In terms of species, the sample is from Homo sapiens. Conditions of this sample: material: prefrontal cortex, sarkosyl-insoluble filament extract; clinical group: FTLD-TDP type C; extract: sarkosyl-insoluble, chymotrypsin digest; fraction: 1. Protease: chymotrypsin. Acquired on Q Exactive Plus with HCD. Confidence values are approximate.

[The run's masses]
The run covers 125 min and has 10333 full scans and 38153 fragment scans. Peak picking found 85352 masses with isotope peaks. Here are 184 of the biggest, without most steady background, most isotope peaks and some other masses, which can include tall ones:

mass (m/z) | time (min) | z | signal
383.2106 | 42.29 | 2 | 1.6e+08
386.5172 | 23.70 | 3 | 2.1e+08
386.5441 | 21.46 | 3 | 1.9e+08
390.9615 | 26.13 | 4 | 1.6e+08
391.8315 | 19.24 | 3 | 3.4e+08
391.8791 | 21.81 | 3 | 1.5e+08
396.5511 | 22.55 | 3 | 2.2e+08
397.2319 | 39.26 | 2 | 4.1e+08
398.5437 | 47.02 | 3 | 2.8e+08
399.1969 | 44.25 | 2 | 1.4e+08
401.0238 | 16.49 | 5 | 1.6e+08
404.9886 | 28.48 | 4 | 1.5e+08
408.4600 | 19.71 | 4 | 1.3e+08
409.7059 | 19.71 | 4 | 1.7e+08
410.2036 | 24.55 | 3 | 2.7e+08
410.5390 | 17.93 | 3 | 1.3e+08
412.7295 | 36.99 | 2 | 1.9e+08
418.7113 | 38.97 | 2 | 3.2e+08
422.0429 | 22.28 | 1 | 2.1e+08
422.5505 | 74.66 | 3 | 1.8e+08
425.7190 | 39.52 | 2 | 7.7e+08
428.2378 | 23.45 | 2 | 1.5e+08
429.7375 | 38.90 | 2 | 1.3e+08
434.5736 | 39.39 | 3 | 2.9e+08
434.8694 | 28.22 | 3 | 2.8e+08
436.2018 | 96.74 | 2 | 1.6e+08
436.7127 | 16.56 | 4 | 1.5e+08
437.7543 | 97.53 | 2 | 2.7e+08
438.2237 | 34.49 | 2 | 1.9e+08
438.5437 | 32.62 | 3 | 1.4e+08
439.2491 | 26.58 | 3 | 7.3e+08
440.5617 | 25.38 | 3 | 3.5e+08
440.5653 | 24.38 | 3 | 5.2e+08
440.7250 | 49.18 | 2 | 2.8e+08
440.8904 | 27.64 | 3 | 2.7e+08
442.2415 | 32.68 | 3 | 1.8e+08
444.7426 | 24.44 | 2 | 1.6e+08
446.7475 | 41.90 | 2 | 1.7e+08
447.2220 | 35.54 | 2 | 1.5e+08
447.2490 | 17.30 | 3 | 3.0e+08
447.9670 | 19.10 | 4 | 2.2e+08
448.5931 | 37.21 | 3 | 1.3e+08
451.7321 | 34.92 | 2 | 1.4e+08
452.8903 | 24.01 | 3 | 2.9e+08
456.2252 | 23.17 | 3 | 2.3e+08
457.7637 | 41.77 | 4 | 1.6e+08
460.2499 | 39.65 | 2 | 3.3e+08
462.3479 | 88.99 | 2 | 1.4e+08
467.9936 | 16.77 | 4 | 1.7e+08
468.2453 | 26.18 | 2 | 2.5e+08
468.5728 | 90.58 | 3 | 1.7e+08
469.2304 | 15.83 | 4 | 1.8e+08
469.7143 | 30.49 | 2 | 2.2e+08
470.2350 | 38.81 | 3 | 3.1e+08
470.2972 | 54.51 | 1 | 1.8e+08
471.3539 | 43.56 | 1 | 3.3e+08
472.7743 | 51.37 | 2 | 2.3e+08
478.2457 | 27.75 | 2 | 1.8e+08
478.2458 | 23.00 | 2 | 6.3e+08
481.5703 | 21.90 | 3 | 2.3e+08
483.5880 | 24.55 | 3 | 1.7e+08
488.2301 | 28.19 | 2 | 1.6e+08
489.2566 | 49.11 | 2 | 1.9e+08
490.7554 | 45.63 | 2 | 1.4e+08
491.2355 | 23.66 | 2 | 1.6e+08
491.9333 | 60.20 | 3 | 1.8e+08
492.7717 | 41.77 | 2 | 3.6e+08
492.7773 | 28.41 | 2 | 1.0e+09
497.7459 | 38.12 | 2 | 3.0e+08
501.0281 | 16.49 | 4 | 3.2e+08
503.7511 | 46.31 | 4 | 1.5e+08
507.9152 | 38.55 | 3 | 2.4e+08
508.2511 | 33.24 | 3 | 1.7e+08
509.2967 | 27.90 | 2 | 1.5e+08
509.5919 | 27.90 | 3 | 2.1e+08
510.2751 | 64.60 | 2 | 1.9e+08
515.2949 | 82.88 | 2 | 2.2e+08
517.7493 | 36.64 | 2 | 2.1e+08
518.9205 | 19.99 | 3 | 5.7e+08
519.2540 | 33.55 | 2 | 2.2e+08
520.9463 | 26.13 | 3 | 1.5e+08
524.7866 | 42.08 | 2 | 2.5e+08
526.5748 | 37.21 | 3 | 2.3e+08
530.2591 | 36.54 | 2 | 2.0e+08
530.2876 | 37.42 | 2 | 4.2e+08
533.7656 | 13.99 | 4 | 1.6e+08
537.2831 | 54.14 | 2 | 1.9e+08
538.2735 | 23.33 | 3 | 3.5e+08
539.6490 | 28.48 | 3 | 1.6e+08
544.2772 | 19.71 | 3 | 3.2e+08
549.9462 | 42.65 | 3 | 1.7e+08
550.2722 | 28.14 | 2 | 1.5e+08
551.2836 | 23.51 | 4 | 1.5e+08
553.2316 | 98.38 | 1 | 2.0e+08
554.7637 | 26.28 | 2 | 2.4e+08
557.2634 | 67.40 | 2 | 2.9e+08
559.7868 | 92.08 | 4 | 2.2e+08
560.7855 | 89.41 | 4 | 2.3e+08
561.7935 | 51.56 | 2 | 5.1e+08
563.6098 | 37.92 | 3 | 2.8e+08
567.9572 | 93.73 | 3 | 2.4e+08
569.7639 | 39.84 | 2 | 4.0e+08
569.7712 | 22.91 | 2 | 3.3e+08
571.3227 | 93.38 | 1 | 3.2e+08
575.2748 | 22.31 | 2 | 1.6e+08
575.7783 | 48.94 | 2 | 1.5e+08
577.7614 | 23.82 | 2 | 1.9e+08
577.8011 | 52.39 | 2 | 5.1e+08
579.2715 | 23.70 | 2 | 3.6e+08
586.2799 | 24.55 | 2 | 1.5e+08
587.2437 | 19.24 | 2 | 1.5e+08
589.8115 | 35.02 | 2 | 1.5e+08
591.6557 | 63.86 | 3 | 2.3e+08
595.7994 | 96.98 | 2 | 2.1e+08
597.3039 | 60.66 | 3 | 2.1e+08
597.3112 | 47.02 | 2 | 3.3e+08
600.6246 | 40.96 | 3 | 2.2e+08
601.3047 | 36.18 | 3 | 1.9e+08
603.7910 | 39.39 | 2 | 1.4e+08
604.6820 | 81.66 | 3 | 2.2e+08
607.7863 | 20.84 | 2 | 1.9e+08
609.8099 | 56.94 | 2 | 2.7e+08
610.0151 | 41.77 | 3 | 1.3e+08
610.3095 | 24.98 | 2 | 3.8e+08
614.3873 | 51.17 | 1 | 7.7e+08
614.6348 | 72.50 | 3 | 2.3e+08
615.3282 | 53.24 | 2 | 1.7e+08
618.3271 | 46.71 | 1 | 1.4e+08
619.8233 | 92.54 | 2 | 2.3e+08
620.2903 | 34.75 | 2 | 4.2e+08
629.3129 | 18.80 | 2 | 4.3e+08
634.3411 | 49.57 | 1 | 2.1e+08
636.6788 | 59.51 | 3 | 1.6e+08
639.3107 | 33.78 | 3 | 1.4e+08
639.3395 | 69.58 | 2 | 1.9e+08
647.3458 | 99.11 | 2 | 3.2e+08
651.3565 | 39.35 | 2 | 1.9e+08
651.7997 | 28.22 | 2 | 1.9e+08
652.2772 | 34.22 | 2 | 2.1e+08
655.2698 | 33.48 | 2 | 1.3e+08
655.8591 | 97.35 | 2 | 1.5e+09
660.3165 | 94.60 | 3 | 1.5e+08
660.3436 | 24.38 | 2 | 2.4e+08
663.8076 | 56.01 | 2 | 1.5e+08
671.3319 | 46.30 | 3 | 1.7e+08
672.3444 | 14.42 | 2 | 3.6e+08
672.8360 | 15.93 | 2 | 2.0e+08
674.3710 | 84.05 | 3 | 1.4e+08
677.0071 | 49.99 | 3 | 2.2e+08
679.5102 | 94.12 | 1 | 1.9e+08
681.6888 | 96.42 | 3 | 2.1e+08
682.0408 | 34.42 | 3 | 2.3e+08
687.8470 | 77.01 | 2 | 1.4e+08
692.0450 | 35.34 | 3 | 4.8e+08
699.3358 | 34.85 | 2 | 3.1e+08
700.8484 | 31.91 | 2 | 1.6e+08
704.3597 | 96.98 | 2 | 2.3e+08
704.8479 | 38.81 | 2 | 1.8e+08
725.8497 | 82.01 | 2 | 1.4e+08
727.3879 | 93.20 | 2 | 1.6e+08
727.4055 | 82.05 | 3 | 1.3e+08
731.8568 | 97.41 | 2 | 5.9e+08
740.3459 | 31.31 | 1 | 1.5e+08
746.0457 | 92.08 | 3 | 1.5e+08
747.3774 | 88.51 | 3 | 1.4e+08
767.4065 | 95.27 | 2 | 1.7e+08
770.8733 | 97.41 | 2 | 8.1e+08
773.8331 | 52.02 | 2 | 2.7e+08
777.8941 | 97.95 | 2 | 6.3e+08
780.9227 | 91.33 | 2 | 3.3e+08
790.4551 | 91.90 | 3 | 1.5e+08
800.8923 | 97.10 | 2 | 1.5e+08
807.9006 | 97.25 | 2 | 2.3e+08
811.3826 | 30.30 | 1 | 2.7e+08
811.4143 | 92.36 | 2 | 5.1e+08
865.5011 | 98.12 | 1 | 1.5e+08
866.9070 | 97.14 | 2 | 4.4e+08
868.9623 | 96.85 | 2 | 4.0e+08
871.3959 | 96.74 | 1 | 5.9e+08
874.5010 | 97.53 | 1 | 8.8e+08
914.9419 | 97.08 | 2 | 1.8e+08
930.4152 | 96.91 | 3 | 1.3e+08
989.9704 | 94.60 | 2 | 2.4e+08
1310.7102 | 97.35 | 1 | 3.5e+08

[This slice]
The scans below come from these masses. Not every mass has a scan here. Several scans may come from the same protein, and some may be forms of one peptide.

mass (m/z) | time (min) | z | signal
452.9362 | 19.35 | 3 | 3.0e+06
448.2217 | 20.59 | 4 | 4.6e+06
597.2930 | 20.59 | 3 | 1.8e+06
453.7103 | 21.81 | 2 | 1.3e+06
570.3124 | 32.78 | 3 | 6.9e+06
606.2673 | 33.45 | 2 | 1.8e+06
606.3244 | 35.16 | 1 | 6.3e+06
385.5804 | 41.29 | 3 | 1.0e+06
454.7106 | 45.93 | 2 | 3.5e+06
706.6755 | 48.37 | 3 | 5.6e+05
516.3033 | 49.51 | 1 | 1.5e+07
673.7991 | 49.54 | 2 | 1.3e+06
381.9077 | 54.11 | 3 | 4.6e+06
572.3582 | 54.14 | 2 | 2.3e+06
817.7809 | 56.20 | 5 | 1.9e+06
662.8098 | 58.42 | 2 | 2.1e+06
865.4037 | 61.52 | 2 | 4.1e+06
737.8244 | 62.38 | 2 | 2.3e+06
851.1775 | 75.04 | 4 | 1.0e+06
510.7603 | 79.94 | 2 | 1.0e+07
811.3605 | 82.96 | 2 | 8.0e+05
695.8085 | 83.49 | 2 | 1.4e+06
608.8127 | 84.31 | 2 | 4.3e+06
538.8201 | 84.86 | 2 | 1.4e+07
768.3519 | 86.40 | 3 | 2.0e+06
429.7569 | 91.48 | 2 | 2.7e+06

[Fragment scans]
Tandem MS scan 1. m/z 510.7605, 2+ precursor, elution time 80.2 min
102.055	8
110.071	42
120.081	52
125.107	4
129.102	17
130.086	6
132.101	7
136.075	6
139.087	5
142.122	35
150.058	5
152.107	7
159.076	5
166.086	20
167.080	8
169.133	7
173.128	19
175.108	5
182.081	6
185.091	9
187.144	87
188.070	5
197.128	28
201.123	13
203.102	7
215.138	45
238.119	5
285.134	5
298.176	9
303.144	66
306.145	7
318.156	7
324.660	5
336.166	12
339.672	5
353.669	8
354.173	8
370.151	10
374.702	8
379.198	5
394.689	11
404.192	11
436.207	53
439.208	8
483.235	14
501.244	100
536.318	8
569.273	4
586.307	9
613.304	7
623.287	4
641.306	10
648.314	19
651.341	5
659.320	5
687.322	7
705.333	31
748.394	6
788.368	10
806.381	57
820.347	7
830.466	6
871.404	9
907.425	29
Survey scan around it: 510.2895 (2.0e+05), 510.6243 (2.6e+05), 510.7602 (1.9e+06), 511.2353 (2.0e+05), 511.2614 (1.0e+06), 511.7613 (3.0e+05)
Fragment matches: [(166.09, "y1"), (303.14, "y2"), (404.19, "y3"), (501.24, "y4"), (648.31, "y5"), (324.66, "y5++"), (705.33, "y6"), (806.38, "y7"), (907.43, "y8"), (215.14, "b2"), (285.13, "y2-H2O"), (483.24, "y4-H2O"), (687.32, "y6-H2O"), (788.37, "y7-H2O"), (394.69, "y7-H2O++"), (197.13, "b2-H2O"), (298.18, "b3-H2O"), (187.14, "a2"), (159.08, "int TG"), (175.11, "int TT-CO"), (185.09, "int TT-H2O"), (203.10, "int TT"), (306.15, "int TGF"), (318.16, "int PTH-H2O"), (336.17, "int PTH"), (110.07, "immonium H"), (120.08, "immonium F")]
First choice: ITTGFPTHF
Estimated confidence: 99%

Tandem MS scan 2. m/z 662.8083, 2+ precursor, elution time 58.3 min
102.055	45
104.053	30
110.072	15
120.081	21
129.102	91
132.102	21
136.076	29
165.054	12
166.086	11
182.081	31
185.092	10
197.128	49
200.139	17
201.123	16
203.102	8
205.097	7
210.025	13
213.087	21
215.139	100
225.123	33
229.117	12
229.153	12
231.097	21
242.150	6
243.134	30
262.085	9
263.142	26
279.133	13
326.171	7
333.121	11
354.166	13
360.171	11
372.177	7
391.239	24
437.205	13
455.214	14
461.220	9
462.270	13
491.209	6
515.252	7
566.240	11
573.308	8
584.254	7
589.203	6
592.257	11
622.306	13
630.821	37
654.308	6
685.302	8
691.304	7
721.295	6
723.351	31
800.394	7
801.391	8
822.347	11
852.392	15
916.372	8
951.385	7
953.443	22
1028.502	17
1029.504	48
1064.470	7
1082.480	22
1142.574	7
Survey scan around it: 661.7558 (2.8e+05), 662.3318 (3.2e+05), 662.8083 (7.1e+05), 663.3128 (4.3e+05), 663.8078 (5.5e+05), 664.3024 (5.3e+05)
Fragment matches: [(132.10, "y1"), (263.14, "y2"), (391.24, "y3"), (462.27, "y4"), (622.31, "y5"), (723.35, "y6"), (852.39, "y7"), (953.44, "y8"), (1082.48, "y9"), (243.13, "b2"), (372.18, "b3"), (1064.47, "y9-H2O"), (225.12, "b2-H2O"), (354.17, "b3-H2O"), (455.21, "b4-H2O"), (584.25, "b5-H2O"), (685.30, "b6-H2O"), (916.37, "b8-H2O"), (102.06, "a1"), (215.14, "a2"), (200.14, "int AK"), (203.10, "int ET-CO"), (213.09, "int ET-H2O"), (231.10, "int ET"), (262.09, "int TC[Carbamidomethyl]"), (333.12, "int TC[Carbamidomethyl]A"), (360.17, "int C[Carbamidomethyl]AK"), (461.22, "int TC[Carbamidomethyl]AK"), (491.21, "int C[Carbamidomethyl]AKM"), (104.05, "immonium M")]
First choice: ELETETC[Carbamidomethyl]AKML
Estimated confidence: 99%

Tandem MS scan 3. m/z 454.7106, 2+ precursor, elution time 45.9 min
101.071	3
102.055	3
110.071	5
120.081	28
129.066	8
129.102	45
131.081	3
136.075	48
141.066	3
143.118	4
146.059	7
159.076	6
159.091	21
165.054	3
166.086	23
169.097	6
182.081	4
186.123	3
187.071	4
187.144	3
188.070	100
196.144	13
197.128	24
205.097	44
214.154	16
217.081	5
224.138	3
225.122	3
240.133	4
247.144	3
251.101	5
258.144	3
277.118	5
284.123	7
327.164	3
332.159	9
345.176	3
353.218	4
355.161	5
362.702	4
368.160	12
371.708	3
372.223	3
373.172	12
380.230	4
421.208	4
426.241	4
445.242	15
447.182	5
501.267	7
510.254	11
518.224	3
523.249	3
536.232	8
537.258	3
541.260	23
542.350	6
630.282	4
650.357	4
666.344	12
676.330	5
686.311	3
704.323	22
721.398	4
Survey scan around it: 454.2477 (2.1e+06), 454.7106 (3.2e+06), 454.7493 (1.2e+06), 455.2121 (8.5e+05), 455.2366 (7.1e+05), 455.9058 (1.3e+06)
Fragment matches: [(205.10, "y1"), (368.16, "y2"), (258.14, "b2"), (373.17, "b3"), (541.26, "b5"), (704.32, "b6"), (240.13, "b2-H2O"), (355.16, "b3-H2O"), (523.25, "b5-H2O"), (686.31, "b6-H2O"), (345.18, "a3"), (676.33, "a6"), (284.12, "int DPA"), (332.16, "int PAY"), (102.06, "immonium E"), (136.08, "immonium Y"), (159.09, "immonium W")]
First choice: KEDPAYW
Estimated confidence: 98%

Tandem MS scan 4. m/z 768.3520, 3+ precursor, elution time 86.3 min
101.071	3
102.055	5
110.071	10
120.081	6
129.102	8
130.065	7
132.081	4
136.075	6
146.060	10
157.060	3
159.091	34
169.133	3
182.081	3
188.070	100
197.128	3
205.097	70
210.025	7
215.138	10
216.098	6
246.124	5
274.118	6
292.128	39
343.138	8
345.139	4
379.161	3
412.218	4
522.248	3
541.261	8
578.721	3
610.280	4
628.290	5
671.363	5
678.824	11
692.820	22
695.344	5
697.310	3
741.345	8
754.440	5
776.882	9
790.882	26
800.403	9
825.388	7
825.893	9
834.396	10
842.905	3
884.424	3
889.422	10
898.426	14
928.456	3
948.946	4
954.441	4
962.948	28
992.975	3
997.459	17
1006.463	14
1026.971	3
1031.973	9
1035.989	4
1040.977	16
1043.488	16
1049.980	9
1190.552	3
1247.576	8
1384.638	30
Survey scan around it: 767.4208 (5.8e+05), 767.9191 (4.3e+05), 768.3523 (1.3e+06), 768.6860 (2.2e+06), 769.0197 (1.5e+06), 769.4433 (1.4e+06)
Fragment matches: [(205.10, "y1"), (292.13, "y2"), (379.16, "y3"), (671.36, "b6"), (800.40, "b7"), (928.46, "b8"), (1043.49, "b9"), (522.25, "b9++"), (1190.55, "b10"), (1247.58, "b11"), (1384.64, "b12"), (692.82, "b12++"), (741.35, "b13++"), (790.88, "b14++"), (834.40, "b15++"), (898.43, "b16++"), (962.95, "b17++"), (1006.46, "b18++"), (1049.98, "b19++"), (274.12, "y2-H2O"), (825.39, "b15-H2O++"), (889.42, "b16-H2O++"), (954.44, "b17-NH3++"), (997.46, "b18-H2O++"), (1040.98, "b19-H2O++"), (169.13, "int PV-CO"), (197.13, "int PV"), (216.10, "int SQ"), (345.14, "int SQE"), (412.22, "int PVSQ"), (541.26, "int PVSQE"), (628.29, "int PVSQES"), (101.07, "immonium Q"), (102.06, "immonium E"), (110.07, "immonium H"), (120.08, "immonium F"), (159.09, "immonium W"), (825.89, "b15-H2O++ isotope")]
First choice: ALRGSWEQDFGHPVSQESSW
Estimated confidence: 99%

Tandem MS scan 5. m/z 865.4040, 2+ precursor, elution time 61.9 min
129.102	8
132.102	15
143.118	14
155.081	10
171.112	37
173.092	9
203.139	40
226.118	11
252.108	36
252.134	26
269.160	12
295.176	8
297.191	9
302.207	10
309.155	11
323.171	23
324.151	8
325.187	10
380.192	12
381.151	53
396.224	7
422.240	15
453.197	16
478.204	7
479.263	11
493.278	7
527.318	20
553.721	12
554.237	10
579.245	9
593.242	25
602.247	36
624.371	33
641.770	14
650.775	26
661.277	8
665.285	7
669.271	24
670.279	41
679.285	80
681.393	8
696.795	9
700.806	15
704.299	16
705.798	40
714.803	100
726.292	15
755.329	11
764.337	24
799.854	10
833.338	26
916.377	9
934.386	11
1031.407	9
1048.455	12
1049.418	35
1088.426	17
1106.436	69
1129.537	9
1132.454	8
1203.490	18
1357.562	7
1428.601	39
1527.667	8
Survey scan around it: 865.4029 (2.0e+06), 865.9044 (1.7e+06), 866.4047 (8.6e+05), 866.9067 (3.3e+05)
Fragment matches: [(132.10, "y1"), (203.14, "y2"), (302.21, "y3"), (527.32, "y6"), (624.37, "y7"), (681.39, "y8"), (252.11, "b2"), (381.15, "b3"), (478.20, "b4"), (704.30, "b6"), (833.34, "b7"), (934.39, "b8"), (1049.42, "b9"), (1106.44, "b10"), (553.72, "b10++"), (1203.49, "b11"), (602.25, "b11++"), (650.78, "b12++"), (1357.56, "b13"), (679.29, "b13++"), (1428.60, "b14"), (714.80, "b14++"), (1527.67, "b15"), (764.34, "b15++"), (799.85, "b16++"), (916.38, "b8-H2O"), (1031.41, "b9-H2O"), (1088.43, "b10-H2O"), (593.24, "b11-H2O++"), (641.77, "b12-H2O++"), (670.28, "b13-H2O++"), (705.80, "b14-H2O++"), (755.33, "b15-H2O++"), (143.12, "int AV-CO"), (155.08, "int GP"), (171.11, "int AV"), (226.12, "int PGA"), (252.13, "int GPP"), (309.16, "int GPPG"), (323.17, "int PPGA"), (325.19, "int PGAV"), (396.22, "int PGAVA"), (422.24, "int PPGAV"), (453.20, "int EPPE"), (493.28, "int PPGAVA"), (669.27, "int PPEETD")]
First choice: NHEPPEETDGPPGAVAL
Estimated confidence: 99%

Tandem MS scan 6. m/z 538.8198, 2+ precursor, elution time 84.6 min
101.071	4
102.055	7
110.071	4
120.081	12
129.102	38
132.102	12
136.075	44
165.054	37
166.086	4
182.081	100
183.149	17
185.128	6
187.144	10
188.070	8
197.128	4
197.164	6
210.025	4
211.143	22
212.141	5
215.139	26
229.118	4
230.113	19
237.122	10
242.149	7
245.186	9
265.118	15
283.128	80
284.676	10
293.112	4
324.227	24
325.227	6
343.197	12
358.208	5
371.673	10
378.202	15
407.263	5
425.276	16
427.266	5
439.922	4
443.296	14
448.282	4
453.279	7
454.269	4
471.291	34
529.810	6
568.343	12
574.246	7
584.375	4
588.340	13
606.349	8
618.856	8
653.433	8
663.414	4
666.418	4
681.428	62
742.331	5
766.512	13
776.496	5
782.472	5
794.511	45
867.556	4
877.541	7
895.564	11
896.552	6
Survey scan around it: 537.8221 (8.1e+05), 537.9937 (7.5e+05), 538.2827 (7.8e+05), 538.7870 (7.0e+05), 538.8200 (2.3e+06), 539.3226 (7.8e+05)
Fragment matches: [(182.08, "y1"), (283.13, "y2"), (606.35, "y5"), (358.21, "b3"), (471.29, "b4"), (568.34, "b5"), (284.68, "b5++"), (681.43, "b6"), (794.51, "b7"), (895.56, "b8"), (448.28, "b8++"), (265.12, "y2-H2O"), (378.20, "y3-H2O"), (588.34, "y5-H2O"), (212.14, "b2-H2O"), (453.28, "b4-H2O"), (454.27, "b4-NH3"), (663.41, "b6-H2O"), (776.50, "b7-H2O"), (877.54, "b8-H2O"), (443.30, "a4"), (653.43, "a6"), (766.51, "a7"), (529.81, "precursor-H2O++"), (183.15, "int IP-CO"), (187.14, "int LT-CO"), (197.13, "int LT-H2O"), (211.14, "int IP"), (215.14, "int LT"), (230.11, "int TQ"), (242.15, "int QI"), (324.23, "int IPI"), (343.20, "int TQI"), (425.28, "int PILT"), (101.07, "immonium Q"), (136.08, "immonium Y")]
First choice: KTQIPILTY
Estimated confidence: 99%

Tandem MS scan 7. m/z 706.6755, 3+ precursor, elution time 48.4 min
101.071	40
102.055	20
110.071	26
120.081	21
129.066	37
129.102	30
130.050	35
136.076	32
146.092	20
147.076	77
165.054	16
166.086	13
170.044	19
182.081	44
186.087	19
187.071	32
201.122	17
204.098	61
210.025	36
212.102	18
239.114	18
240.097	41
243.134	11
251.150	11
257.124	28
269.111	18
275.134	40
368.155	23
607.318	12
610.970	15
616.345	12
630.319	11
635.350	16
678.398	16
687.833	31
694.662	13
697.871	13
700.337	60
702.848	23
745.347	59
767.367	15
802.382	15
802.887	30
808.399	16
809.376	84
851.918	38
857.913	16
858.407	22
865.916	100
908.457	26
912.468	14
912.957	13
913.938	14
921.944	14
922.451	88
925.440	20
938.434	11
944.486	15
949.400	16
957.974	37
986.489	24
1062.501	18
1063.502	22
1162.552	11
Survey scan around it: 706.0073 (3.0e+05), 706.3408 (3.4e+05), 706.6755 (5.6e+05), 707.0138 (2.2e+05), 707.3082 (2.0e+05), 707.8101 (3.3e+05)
Fragment matches: [(182.08, "y1"), (269.11, "y2"), (925.44, "y8"), (1062.50, "y9"), (802.38, "y14++"), (257.12, "b2"), (857.91, "y15-NH3++"), (921.94, "y16-NH3++"), (239.11, "b2-H2O"), (240.10, "b2-NH3"), (368.16, "b3-NH3"), (808.40, "b7-H2O"), (809.38, "b7-NH3"), (938.43, "b8-NH3"), (101.07, "a1"), (700.34, "precursor-NH3+++"), (102.06, "immonium E"), (110.07, "immonium H"), (136.08, "immonium Y"), (802.89, "y14++ isotope"), (858.41, "y15-NH3++ isotope"), (922.45, "y16-NH3++ isotope"), (1063.50, "y9 isotope")]
First choice: QQQQAELEVHQRDGLSSY isolated at M+2
Estimated confidence: 90%

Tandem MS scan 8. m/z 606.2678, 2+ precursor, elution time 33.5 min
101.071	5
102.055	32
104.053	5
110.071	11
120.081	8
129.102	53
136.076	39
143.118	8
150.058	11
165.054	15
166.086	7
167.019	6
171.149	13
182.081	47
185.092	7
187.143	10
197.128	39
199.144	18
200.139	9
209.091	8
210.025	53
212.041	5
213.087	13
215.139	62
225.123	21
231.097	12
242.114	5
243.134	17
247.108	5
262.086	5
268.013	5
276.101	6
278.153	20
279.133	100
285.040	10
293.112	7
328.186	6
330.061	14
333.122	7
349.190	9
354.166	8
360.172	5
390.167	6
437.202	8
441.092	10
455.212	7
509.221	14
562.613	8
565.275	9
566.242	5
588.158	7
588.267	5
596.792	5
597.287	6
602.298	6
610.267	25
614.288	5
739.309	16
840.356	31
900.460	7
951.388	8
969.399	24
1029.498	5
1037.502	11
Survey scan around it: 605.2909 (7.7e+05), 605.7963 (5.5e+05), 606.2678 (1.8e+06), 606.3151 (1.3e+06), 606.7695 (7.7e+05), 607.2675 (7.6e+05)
Against scan 2, the neutral mass is about 113.08 Da lighter. Recurring here: that scan's b2. Shifted by that mass: that scan's y2 to 150.06 (y1 here), y3 to 278.15 (y2 here), y4 to 349.19 (y3 here), y5 to 509.22 (y4 here), y6 to 610.27 (y5 here).
Fragment matches: [(150.06, "y1"), (278.15, "y2"), (349.19, "y3"), (509.22, "y4"), (610.27, "y5"), (739.31, "y6"), (840.36, "y7"), (969.40, "y8"), (243.13, "b2"), (951.39, "y8-H2O"), (225.12, "b2-H2O"), (354.17, "b3-H2O"), (455.21, "b4-H2O"), (102.06, "a1"), (215.14, "a2"), (333.12, "int TC[Carbamidomethyl]A"), (104.05, "immonium M")]
First choice: ELETETC[Carbamidomethyl]AKM
Estimated confidence: 99%

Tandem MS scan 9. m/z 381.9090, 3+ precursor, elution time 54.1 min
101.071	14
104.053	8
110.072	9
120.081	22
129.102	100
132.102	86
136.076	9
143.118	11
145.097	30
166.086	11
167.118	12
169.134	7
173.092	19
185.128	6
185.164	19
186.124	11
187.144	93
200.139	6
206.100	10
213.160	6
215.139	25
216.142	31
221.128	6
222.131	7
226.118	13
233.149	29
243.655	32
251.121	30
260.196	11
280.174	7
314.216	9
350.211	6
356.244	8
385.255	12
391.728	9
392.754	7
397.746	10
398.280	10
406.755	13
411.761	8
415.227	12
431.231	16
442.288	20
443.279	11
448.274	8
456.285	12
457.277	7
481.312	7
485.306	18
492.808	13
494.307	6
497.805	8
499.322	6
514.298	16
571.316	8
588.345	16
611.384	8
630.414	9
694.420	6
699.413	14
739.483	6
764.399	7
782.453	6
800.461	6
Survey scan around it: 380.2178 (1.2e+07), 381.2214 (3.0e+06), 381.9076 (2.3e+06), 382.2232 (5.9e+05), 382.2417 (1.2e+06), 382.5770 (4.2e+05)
Fragment matches: [(132.10, "y1"), (233.15, "y2"), (630.41, "y6"), (173.09, "b2"), (415.23, "b5"), (514.30, "b6"), (571.32, "b7"), (699.41, "b8"), (350.21, "b8++"), (406.76, "b9++"), (456.29, "b10++"), (215.14, "y2-H2O"), (356.24, "y7-H2O++"), (397.75, "b9-H2O++"), (497.81, "b11-H2O++"), (145.10, "a2")]
First choice: TAKGGVGKLVTL
Estimated confidence: 99%

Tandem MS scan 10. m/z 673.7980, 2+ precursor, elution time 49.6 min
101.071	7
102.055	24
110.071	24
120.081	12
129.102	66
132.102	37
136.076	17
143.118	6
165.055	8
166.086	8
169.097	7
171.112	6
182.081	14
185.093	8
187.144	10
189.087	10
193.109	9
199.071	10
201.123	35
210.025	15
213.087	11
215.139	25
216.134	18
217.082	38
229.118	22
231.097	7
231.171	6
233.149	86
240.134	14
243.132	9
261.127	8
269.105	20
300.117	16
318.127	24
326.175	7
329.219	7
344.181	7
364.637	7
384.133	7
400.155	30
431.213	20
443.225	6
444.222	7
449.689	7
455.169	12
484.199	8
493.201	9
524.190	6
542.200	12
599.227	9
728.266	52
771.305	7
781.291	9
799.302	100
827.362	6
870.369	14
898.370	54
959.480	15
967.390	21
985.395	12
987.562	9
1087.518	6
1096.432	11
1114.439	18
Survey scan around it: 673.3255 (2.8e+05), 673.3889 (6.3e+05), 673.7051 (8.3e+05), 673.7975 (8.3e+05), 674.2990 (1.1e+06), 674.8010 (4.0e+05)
Fragment matches: [(132.10, "y1"), (233.15, "y2"), (269.11, "b2"), (384.13, "b3"), (455.17, "b4"), (542.20, "b5"), (599.23, "b6"), (300.12, "b6++"), (728.27, "b7"), (364.64, "b7++"), (799.30, "b8"), (400.16, "b8++"), (898.37, "b9"), (449.69, "b9++"), (985.40, "b10"), (493.20, "b10++"), (1114.44, "b11"), (215.14, "y2-H2O"), (344.18, "y3-H2O"), (431.21, "y4-H2O"), (524.19, "b5-H2O"), (781.29, "b8-H2O"), (967.39, "b10-H2O"), (484.20, "b10-H2O++"), (1096.43, "b11-H2O"), (771.31, "a8"), (143.12, "int AV-CO"), (171.11, "int AV"), (189.09, "int SE-CO"), (199.07, "int SE-H2O"), (213.09, "int ET-H2O"), (217.08, "int SE"), (231.10, "int ET"), (318.13, "int SET"), (102.06, "immonium E"), (110.07, "immonium H")]
First choice: HMDASGEAVSETL
Estimated confidence: 99%

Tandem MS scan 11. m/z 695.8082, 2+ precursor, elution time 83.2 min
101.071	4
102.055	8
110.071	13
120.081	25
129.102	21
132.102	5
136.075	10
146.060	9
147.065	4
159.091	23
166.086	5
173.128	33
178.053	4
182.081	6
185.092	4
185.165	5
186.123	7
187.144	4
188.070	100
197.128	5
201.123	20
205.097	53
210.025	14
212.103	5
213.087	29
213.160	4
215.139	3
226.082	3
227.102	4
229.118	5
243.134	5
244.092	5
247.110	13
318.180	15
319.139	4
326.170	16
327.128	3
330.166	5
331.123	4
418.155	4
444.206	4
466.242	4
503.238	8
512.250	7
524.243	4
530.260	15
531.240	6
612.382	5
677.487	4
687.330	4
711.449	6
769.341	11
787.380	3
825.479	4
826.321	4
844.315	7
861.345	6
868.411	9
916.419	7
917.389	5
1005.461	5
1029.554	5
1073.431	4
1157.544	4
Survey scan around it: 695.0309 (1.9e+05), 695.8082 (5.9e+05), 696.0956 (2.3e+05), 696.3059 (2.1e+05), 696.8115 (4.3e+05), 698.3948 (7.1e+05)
Fragment matches: [(205.10, "y1"), (318.18, "y2"), (530.26, "y4"), (201.12, "b2"), (330.17, "b3"), (444.21, "b4"), (531.24, "b5"), (1073.43, "b10"), (512.25, "y4-H2O"), (173.13, "a2"), (326.17, "int PDL"), (327.13, "int DNP"), (331.12, "int ENS"), (418.16, "int NSTD"), (102.06, "immonium E"), (159.09, "immonium W")]
First choice: SIENSTDNPDLW
Estimated confidence: 99%

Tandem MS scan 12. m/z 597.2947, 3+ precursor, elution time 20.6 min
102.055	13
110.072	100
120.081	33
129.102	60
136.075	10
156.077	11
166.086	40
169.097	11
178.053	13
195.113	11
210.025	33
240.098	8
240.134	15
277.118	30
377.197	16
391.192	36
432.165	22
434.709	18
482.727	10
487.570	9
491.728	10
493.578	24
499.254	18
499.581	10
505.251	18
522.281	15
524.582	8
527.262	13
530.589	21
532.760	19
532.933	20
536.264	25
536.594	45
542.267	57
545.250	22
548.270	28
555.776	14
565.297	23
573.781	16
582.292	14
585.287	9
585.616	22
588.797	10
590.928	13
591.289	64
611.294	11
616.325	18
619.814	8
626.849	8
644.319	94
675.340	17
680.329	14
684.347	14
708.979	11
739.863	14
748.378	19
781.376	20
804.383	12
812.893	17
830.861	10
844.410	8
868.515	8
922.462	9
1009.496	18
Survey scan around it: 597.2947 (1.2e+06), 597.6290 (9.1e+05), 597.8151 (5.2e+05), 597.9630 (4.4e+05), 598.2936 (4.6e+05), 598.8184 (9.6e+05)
Fragment matches: [(166.09, "y1"), (680.33, "y5"), (922.46, "y7"), (1009.50, "y8"), (505.25, "y8++"), (573.78, "y9++"), (432.17, "b3"), (545.25, "b4"), (644.32, "b5"), (781.38, "b6"), (391.19, "b6++"), (434.71, "b7++"), (491.73, "b8++"), (555.78, "b9++"), (684.35, "b11++"), (748.38, "b12++"), (812.89, "b13++"), (277.12, "y2-H2O"), (482.73, "b8-H2O++"), (675.34, "b11-H2O++"), (739.86, "b12-NH3++"), (804.38, "b13-NH3++"), (616.33, "a5"), (591.29, "precursor-H2O+++"), (102.06, "immonium E"), (110.07, "immonium H"), (120.08, "immonium F")]
First choice: C[Carbamidomethyl]RDLVHSNKKEQEF
Estimated confidence: 99%

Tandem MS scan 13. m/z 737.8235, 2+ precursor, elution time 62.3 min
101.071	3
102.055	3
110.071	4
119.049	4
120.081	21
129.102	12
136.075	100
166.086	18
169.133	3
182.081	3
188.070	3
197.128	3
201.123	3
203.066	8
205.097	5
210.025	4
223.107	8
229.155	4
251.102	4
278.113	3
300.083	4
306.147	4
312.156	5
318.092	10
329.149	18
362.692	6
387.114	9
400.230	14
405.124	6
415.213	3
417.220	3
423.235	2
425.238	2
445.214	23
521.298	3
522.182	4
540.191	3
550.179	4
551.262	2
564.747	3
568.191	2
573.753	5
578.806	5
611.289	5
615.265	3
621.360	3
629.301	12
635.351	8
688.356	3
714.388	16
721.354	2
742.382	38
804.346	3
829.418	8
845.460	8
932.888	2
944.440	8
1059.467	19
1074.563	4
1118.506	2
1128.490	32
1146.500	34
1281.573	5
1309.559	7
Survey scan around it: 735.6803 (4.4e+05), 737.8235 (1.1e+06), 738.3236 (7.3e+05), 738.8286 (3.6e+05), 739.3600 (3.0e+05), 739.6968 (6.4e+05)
Fragment matches: [(166.09, "y1"), (329.15, "y2"), (445.21, "b4"), (629.30, "b6"), (742.38, "b7"), (829.42, "b8"), (415.21, "b8++"), (944.44, "b9"), (1059.47, "b10"), (1146.50, "b11"), (573.75, "b11++"), (1309.56, "b12"), (611.29, "b6-H2O"), (306.15, "b6-H2O++"), (362.69, "b7-H2O++"), (1128.49, "b11-H2O"), (564.75, "b11-H2O++"), (417.22, "a4"), (714.39, "a7"), (1118.51, "a11"), (1281.57, "a12"), (201.12, "int SI"), (203.07, "int SD"), (223.11, "int SY-CO"), (251.10, "int SY"), (300.08, "int SDD-H2O"), (318.09, "int SDD"), (405.12, "int SDDS"), (615.27, "int PSISDD"), (120.08, "immonium F"), (136.08, "immonium Y")]
First choice: RSSNPSISDDSYF
Estimated confidence: 99%

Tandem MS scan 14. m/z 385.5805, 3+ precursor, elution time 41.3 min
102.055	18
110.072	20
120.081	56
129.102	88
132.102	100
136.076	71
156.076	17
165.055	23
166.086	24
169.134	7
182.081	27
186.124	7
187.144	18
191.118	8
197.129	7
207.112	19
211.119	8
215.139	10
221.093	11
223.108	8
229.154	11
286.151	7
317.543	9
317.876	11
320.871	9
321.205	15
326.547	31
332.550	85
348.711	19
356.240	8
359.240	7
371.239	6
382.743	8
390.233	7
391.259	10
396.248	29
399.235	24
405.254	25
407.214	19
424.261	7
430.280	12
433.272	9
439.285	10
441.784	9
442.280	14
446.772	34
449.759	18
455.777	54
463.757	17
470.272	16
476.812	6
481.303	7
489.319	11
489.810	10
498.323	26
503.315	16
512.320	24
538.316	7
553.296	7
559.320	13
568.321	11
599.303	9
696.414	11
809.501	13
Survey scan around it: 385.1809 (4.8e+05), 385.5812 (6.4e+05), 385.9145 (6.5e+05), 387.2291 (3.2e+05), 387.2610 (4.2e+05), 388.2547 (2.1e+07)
Fragment matches: [(132.10, "y1"), (356.24, "b3"), (568.32, "b5"), (696.41, "b6"), (348.71, "b6++"), (809.50, "b7"), (405.25, "b7++"), (455.78, "b8++"), (512.32, "b9++"), (211.12, "b2-NH3"), (396.25, "b7-H2O++"), (446.77, "b8-H2O++"), (503.32, "b9-H2O++")]
First choice: ARKPDKLTIL
Estimated confidence: 99%

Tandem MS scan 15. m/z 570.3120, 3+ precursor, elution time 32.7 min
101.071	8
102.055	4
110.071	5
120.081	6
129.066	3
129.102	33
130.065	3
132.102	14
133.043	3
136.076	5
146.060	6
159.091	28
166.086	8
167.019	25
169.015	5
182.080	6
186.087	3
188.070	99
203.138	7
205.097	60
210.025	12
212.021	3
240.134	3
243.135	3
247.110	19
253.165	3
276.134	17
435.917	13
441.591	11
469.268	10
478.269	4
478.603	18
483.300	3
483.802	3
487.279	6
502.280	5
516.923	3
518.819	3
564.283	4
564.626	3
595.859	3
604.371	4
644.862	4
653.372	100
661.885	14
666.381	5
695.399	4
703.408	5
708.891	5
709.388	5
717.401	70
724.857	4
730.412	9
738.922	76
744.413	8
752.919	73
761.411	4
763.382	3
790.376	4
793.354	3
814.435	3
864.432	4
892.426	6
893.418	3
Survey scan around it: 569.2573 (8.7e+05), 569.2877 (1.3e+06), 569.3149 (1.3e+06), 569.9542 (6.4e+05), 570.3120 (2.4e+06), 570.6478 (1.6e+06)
Fragment matches: [(205.10, "y1"), (276.13, "y2"), (483.30, "b9++"), (518.82, "b10++"), (595.86, "b12++"), (653.37, "b13++"), (717.40, "b14++"), (752.92, "b15++"), (253.17, "b2-NH3"), (644.86, "b13-NH3++"), (708.89, "b14-NH3++"), (744.41, "b15-NH3++"), (101.07, "immonium Q"), (159.09, "immonium W"), (483.80, "b9++ isotope"), (709.39, "b14-NH3++ isotope")]
First choice: LRKAVGPSRAPGDQAW
Estimated confidence: 90%

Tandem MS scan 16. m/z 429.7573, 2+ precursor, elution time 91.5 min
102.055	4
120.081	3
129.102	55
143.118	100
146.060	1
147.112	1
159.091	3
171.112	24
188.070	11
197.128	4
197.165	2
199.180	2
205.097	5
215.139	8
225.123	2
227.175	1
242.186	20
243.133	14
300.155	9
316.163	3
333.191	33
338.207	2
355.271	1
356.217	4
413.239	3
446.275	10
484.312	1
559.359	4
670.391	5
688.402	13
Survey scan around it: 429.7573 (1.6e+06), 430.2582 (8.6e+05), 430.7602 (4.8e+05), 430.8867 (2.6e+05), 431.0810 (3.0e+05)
Fragment matches: [(205.10, "y1"), (333.19, "y2"), (446.28, "y3"), (559.36, "y4"), (688.40, "y5"), (171.11, "b2"), (300.16, "b3"), (413.24, "b4"), (316.16, "y2-NH3"), (670.39, "y5-H2O"), (143.12, "a2"), (199.18, "int II-CO"), (215.14, "int IE-CO"), (225.12, "int IE-H2O"), (227.18, "int II"), (242.19, "int IK"), (243.13, "int IE"), (338.21, "int IEI-H2O"), (355.27, "int IIK"), (356.22, "int IEI"), (484.31, "int EIIK"), (102.06, "immonium E"), (159.09, "immonium W")]
First choice: GIEIIKW
Estimated confidence: 99%

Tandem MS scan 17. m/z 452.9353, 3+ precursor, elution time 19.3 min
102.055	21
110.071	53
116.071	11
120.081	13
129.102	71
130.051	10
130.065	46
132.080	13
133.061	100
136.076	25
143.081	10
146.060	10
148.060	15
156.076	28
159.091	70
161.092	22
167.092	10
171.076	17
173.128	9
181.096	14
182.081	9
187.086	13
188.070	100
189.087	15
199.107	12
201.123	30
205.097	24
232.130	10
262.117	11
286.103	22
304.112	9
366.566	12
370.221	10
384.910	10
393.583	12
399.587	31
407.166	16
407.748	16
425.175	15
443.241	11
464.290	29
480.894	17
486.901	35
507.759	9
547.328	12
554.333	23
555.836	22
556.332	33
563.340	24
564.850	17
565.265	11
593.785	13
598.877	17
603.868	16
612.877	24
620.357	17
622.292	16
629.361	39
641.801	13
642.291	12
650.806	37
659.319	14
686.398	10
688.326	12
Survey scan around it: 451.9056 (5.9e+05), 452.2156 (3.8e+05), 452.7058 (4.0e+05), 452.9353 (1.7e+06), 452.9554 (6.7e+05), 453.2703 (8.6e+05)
Fragment matches: [(133.06, "y1"), (232.13, "y2"), (370.22, "b3"), (686.40, "b6"), (407.75, "b7++"), (464.29, "b8++"), (563.34, "b10++"), (612.88, "b11++"), (554.33, "b10-H2O++"), (603.87, "b11-H2O++")]
First choice: RNVSTKKIPTVN
Estimated confidence: 99%

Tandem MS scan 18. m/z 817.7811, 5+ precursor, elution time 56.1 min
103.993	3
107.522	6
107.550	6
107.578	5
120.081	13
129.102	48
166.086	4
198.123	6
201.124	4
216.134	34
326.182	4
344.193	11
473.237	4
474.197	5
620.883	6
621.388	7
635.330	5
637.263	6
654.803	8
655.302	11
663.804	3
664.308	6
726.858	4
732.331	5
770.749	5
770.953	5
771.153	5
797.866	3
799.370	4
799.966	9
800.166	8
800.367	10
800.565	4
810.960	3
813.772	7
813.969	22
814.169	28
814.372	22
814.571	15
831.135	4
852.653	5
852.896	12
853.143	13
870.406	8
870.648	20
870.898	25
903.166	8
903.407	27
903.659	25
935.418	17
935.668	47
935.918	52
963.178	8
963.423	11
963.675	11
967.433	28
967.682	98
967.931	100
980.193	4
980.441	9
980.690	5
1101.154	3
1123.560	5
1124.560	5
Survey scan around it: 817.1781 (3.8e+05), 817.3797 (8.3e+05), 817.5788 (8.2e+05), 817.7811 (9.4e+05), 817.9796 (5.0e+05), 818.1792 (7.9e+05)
Fragment matches: -
First choice: unidentified

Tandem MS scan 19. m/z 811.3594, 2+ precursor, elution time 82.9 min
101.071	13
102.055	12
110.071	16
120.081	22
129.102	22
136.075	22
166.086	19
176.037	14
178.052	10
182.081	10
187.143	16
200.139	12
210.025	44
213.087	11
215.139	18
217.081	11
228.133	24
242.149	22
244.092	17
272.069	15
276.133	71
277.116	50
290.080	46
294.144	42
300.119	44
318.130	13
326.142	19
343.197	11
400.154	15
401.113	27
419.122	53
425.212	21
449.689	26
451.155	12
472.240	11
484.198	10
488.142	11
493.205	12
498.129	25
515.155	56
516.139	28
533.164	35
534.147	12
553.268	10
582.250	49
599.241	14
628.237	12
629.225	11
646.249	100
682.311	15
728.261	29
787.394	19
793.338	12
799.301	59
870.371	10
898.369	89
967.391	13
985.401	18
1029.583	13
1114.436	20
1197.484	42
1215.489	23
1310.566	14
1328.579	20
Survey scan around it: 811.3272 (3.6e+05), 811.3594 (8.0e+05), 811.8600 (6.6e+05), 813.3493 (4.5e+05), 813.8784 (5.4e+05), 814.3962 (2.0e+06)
Against scan 10, this peptide measures about 275.12 Da heavier. The peaks in common include that scan's b7, b8, b8++, b9, b9++, b10, b10++ and b11.
Fragment matches: [(166.09, "y1"), (294.14, "y2"), (728.26, "b7"), (799.30, "b8"), (400.15, "b8++"), (898.37, "b9"), (449.69, "b9++"), (985.40, "b10"), (493.21, "b10++"), (1114.44, "b11"), (1215.49, "b12"), (1328.58, "b13"), (276.13, "y2-H2O"), (277.12, "y2-NH3"), (967.39, "b10-H2O"), (484.20, "b10-H2O++"), (1197.48, "b12-H2O"), (599.24, "b12-H2O++"), (1310.57, "b13-H2O"), (870.37, "a9"), (300.12, "int SET-H2O"), (318.13, "int SET"), (343.20, "int TLQ"), (472.24, "int ETLQ"), (101.07, "immonium Q"), (102.06, "immonium E"), (110.07, "immonium H"), (120.08, "immonium F")]
First choice: HMDASGEAVSETLQF
Estimated confidence: 99%

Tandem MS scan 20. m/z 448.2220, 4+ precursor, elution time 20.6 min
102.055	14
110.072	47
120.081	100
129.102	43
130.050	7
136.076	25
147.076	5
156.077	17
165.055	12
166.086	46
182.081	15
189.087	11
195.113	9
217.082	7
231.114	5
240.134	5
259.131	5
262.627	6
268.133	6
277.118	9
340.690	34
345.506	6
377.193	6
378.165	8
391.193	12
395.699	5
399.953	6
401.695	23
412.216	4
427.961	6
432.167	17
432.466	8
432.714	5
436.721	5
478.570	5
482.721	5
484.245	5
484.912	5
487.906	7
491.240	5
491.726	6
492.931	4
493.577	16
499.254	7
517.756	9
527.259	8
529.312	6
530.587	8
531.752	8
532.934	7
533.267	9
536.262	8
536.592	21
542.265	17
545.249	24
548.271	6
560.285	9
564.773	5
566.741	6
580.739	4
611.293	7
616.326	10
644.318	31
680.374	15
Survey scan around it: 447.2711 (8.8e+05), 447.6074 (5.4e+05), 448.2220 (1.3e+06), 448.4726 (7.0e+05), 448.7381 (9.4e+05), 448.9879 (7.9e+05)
Same neutral mass as scan 12, in a different charge state and at about the same time. The peaks in common include scan 12's b3, b4, b5, b6++, b8++ and y1.
Fragment matches: [(166.09, "y1"), (432.17, "b3"), (545.25, "b4"), (644.32, "b5"), (391.19, "b6++"), (491.73, "b8++"), (499.25, "b12+++"), (542.27, "b13+++"), (277.12, "y2-H2O"), (564.77, "y9-H2O++"), (482.72, "b8-H2O++"), (616.33, "a5"), (102.06, "immonium E"), (110.07, "immonium H"), (120.08, "immonium F")]
First choice: C[Carbamidomethyl]RDLVHSNKKEQEF
Estimated confidence: 99%

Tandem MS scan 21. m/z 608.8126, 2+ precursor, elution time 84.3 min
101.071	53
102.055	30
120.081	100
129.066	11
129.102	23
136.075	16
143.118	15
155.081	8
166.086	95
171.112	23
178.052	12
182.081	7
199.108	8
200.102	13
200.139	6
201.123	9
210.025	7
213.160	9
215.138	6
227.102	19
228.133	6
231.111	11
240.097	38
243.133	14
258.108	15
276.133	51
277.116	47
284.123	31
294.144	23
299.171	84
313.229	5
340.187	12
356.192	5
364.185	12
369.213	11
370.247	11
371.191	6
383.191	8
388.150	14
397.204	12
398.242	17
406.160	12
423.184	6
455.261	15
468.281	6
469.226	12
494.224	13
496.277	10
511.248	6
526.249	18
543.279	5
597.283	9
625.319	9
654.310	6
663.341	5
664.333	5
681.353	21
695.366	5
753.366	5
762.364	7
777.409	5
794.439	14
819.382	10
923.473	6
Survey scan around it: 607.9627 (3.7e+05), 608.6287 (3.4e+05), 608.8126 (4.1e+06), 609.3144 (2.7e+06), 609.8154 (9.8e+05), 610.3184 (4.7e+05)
Fragment matches: [(166.09, "y1"), (294.14, "y2"), (423.18, "y3"), (762.36, "y6"), (819.38, "y7"), (171.11, "b2"), (299.17, "b3"), (398.24, "b4"), (455.26, "b5"), (681.35, "b7"), (794.44, "b8"), (923.47, "b9"), (276.13, "y2-H2O"), (277.12, "y2-NH3"), (406.16, "y3-NH3"), (663.34, "b7-H2O"), (664.33, "b7-NH3"), (777.41, "b8-NH3"), (143.12, "a2"), (370.25, "a4"), (155.08, "int GP"), (199.11, "int PE-CO"), (200.10, "int AQ"), (200.14, "int QV-CO"), (215.14, "int EI-CO"), (227.10, "int PE"), (228.13, "int QV"), (240.10, "int EQ-H2O"), (243.13, "int EI"), (258.11, "int EQ"), (284.12, "int GPE"), (340.19, "int PEI"), (356.19, "int AQVG"), (371.19, "int IEQ"), (383.19, "int VGPE"), (397.20, "int GPEI"), (469.23, "int PEIE"), (597.28, "int PEIEQ"), (101.07, "immonium Q"), (102.06, "immonium E"), (120.08, "immonium F")]
First choice: VAQVGPEIEQF
Estimated confidence: 99%

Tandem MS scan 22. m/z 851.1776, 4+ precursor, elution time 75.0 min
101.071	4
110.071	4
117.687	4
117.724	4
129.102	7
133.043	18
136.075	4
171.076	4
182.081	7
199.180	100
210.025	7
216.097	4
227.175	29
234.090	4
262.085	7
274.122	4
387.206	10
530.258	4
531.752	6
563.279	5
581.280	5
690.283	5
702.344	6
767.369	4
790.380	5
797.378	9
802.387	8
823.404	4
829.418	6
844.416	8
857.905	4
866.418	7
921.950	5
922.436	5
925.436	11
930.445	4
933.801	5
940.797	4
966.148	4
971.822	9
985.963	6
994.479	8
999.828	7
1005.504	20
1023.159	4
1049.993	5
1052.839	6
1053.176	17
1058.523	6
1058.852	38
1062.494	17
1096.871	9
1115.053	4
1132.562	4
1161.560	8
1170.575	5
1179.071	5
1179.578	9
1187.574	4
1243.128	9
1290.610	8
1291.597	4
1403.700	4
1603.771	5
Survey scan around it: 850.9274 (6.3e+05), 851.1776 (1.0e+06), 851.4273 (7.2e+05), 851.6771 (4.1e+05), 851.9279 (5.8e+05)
Fragment matches: [(182.08, "y1"), (797.38, "y7"), (925.44, "y8"), (1062.49, "y9"), (531.75, "y9++"), (1161.56, "y10"), (581.28, "y10++"), (1290.61, "y11"), (1403.70, "y12"), (702.34, "y12++"), (1603.77, "y14"), (802.39, "y14++"), (866.42, "y15++"), (930.45, "y16++"), (994.48, "y17++"), (1058.52, "y18++"), (1115.05, "y19++"), (1179.07, "y20++"), (1243.13, "y21++"), (933.80, "y24+++"), (971.82, "y25+++"), (1005.50, "y26+++"), (1058.85, "y27+++"), (227.18, "b2"), (387.21, "b3"), (857.91, "y15-NH3++"), (921.95, "y16-NH3++"), (985.96, "y17-NH3++"), (1049.99, "y18-NH3++"), (1170.58, "y20-NH3++"), (199.18, "a2"), (216.10, "int TN"), (234.09, "int C[Carbamidomethyl]T-CO"), (262.09, "int C[Carbamidomethyl]T"), (274.12, "int IC[Carbamidomethyl]"), (101.07, "immonium Q"), (110.07, "immonium H"), (133.04, "immonium C(cam)"), (136.08, "immonium Y"), (1179.58, "y20++ isotope")]
First choice: IIC[Carbamidomethyl]TNTNVKQLQQQQAELEVHQRDGLSSY isolated at M+1
Estimated confidence: 90%

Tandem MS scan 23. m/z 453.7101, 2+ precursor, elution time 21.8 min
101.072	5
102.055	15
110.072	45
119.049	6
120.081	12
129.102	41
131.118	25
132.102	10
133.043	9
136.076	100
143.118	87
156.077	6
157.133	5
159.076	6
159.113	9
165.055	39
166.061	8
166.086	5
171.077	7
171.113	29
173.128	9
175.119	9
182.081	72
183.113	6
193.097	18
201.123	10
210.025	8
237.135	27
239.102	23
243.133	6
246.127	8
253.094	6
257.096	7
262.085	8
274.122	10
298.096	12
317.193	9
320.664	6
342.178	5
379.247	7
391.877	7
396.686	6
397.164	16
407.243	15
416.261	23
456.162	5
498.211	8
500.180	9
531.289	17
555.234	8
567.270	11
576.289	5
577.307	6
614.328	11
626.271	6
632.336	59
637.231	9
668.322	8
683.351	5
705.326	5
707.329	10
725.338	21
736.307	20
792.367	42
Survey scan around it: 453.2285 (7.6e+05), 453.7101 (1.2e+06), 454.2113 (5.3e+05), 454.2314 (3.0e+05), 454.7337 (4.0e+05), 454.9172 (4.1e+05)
Fragment matches: [(182.08, "y1"), (239.10, "y2"), (500.18, "y4"), (736.31, "y6"), (171.11, "b2"), (407.24, "b4"), (567.27, "b5"), (668.32, "b6"), (725.34, "b7"), (707.33, "b7-H2O"), (143.12, "a2"), (379.25, "a4"), (159.08, "int TG"), (237.14, "int VH"), (262.09, "int C[Carbamidomethyl]T"), (298.10, "int HC[Carbamidomethyl]"), (397.16, "int VHC[Carbamidomethyl]"), (456.16, "int HC[Carbamidomethyl]TG"), (498.21, "int VHC[Carbamidomethyl]T"), (110.07, "immonium H"), (133.04, "immonium C(cam)"), (136.08, "immonium Y")]
First choice: AVVHC[Carbamidomethyl]TGY
Estimated confidence: 99%

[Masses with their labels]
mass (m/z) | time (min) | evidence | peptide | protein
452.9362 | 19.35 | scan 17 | RNVSTKKIPTVN | SUGP2
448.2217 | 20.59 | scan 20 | C[Carbamidomethyl]RDLVHSNKKEQEF | THRAP3
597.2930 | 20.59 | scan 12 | C[Carbamidomethyl]RDLVHSNKKEQEF | THRAP3
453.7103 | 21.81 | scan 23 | AVVHC[Carbamidomethyl]TGY | ARNT2
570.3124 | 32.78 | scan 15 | LRKAVGPSRAPGDQAW | DGLUCY
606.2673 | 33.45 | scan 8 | ELETETC[Carbamidomethyl]AKM | SUGP2
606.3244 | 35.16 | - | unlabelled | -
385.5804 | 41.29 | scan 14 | ARKPDKLTIL | ARNT2 (or a close relative)
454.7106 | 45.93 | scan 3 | KEDPAYW | SUGP2
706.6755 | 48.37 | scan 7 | QQQQAELEVHQRDGLSSY isolated at M+2 | ARNT2
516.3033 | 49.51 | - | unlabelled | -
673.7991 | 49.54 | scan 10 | HMDASGEAVSETL | SUGP2
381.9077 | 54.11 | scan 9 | TAKGGVGKLVTL | SUGP2
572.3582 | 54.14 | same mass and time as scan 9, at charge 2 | TAKGGVGKLVTL | SUGP2
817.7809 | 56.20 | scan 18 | unlabelled | -
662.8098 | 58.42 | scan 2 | ELETETC[Carbamidomethyl]AKML | SUGP2
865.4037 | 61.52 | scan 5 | NHEPPEETDGPPGAVAL | DGLUCY
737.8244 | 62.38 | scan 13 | RSSNPSISDDSYF | SUGP2
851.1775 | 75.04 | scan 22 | IIC[Carbamidomethyl]TNTNVKQLQQQQAELEVHQRDGLSSY isolated at M+1 | ARNT2
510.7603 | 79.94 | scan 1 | ITTGFPTHF | DGLUCY
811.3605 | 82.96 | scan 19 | HMDASGEAVSETLQF | SUGP2
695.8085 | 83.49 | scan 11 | SIENSTDNPDLW | SUGP2
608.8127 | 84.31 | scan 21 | VAQVGPEIEQF | SUGP2
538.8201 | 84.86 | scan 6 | KTQIPILTY | DGLUCY
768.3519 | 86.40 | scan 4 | ALRGSWEQDFGHPVSQESSW | SUGP2
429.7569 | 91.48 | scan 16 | GIEIIKW | SUGP2

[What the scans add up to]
- Scans 1, 5, 6 and 15: 4 peptides of D-glutamate cyclase, mitochondrial (DGLUCY, Q7Z3D6). These scans cover residues 335-360, 397-405 and 543-558 of its 616 residues.
- Scans 2, 3, 4, 8, 9, 10, 11, 13, 16, 17, 19 and 21: 12 peptides of SURP and G-patch domain-containing protein 2 (SUGP2, Q8IX01). These scans cover residues 23-37, 91-103, 139-158, 236-259, 329-335, 356-366, 611-617 and 795-817 of its 1082 residues.
- Scans 7, 14, 22 and 23: 4 peptides of Aryl hydrocarbon receptor nuclear translocator 2 (ARNT2, Q9HBZ2). These scans cover residues 97-106, 278-285 and 431-459 of its 717 residues. 1 of the peptides could also come from a close relative.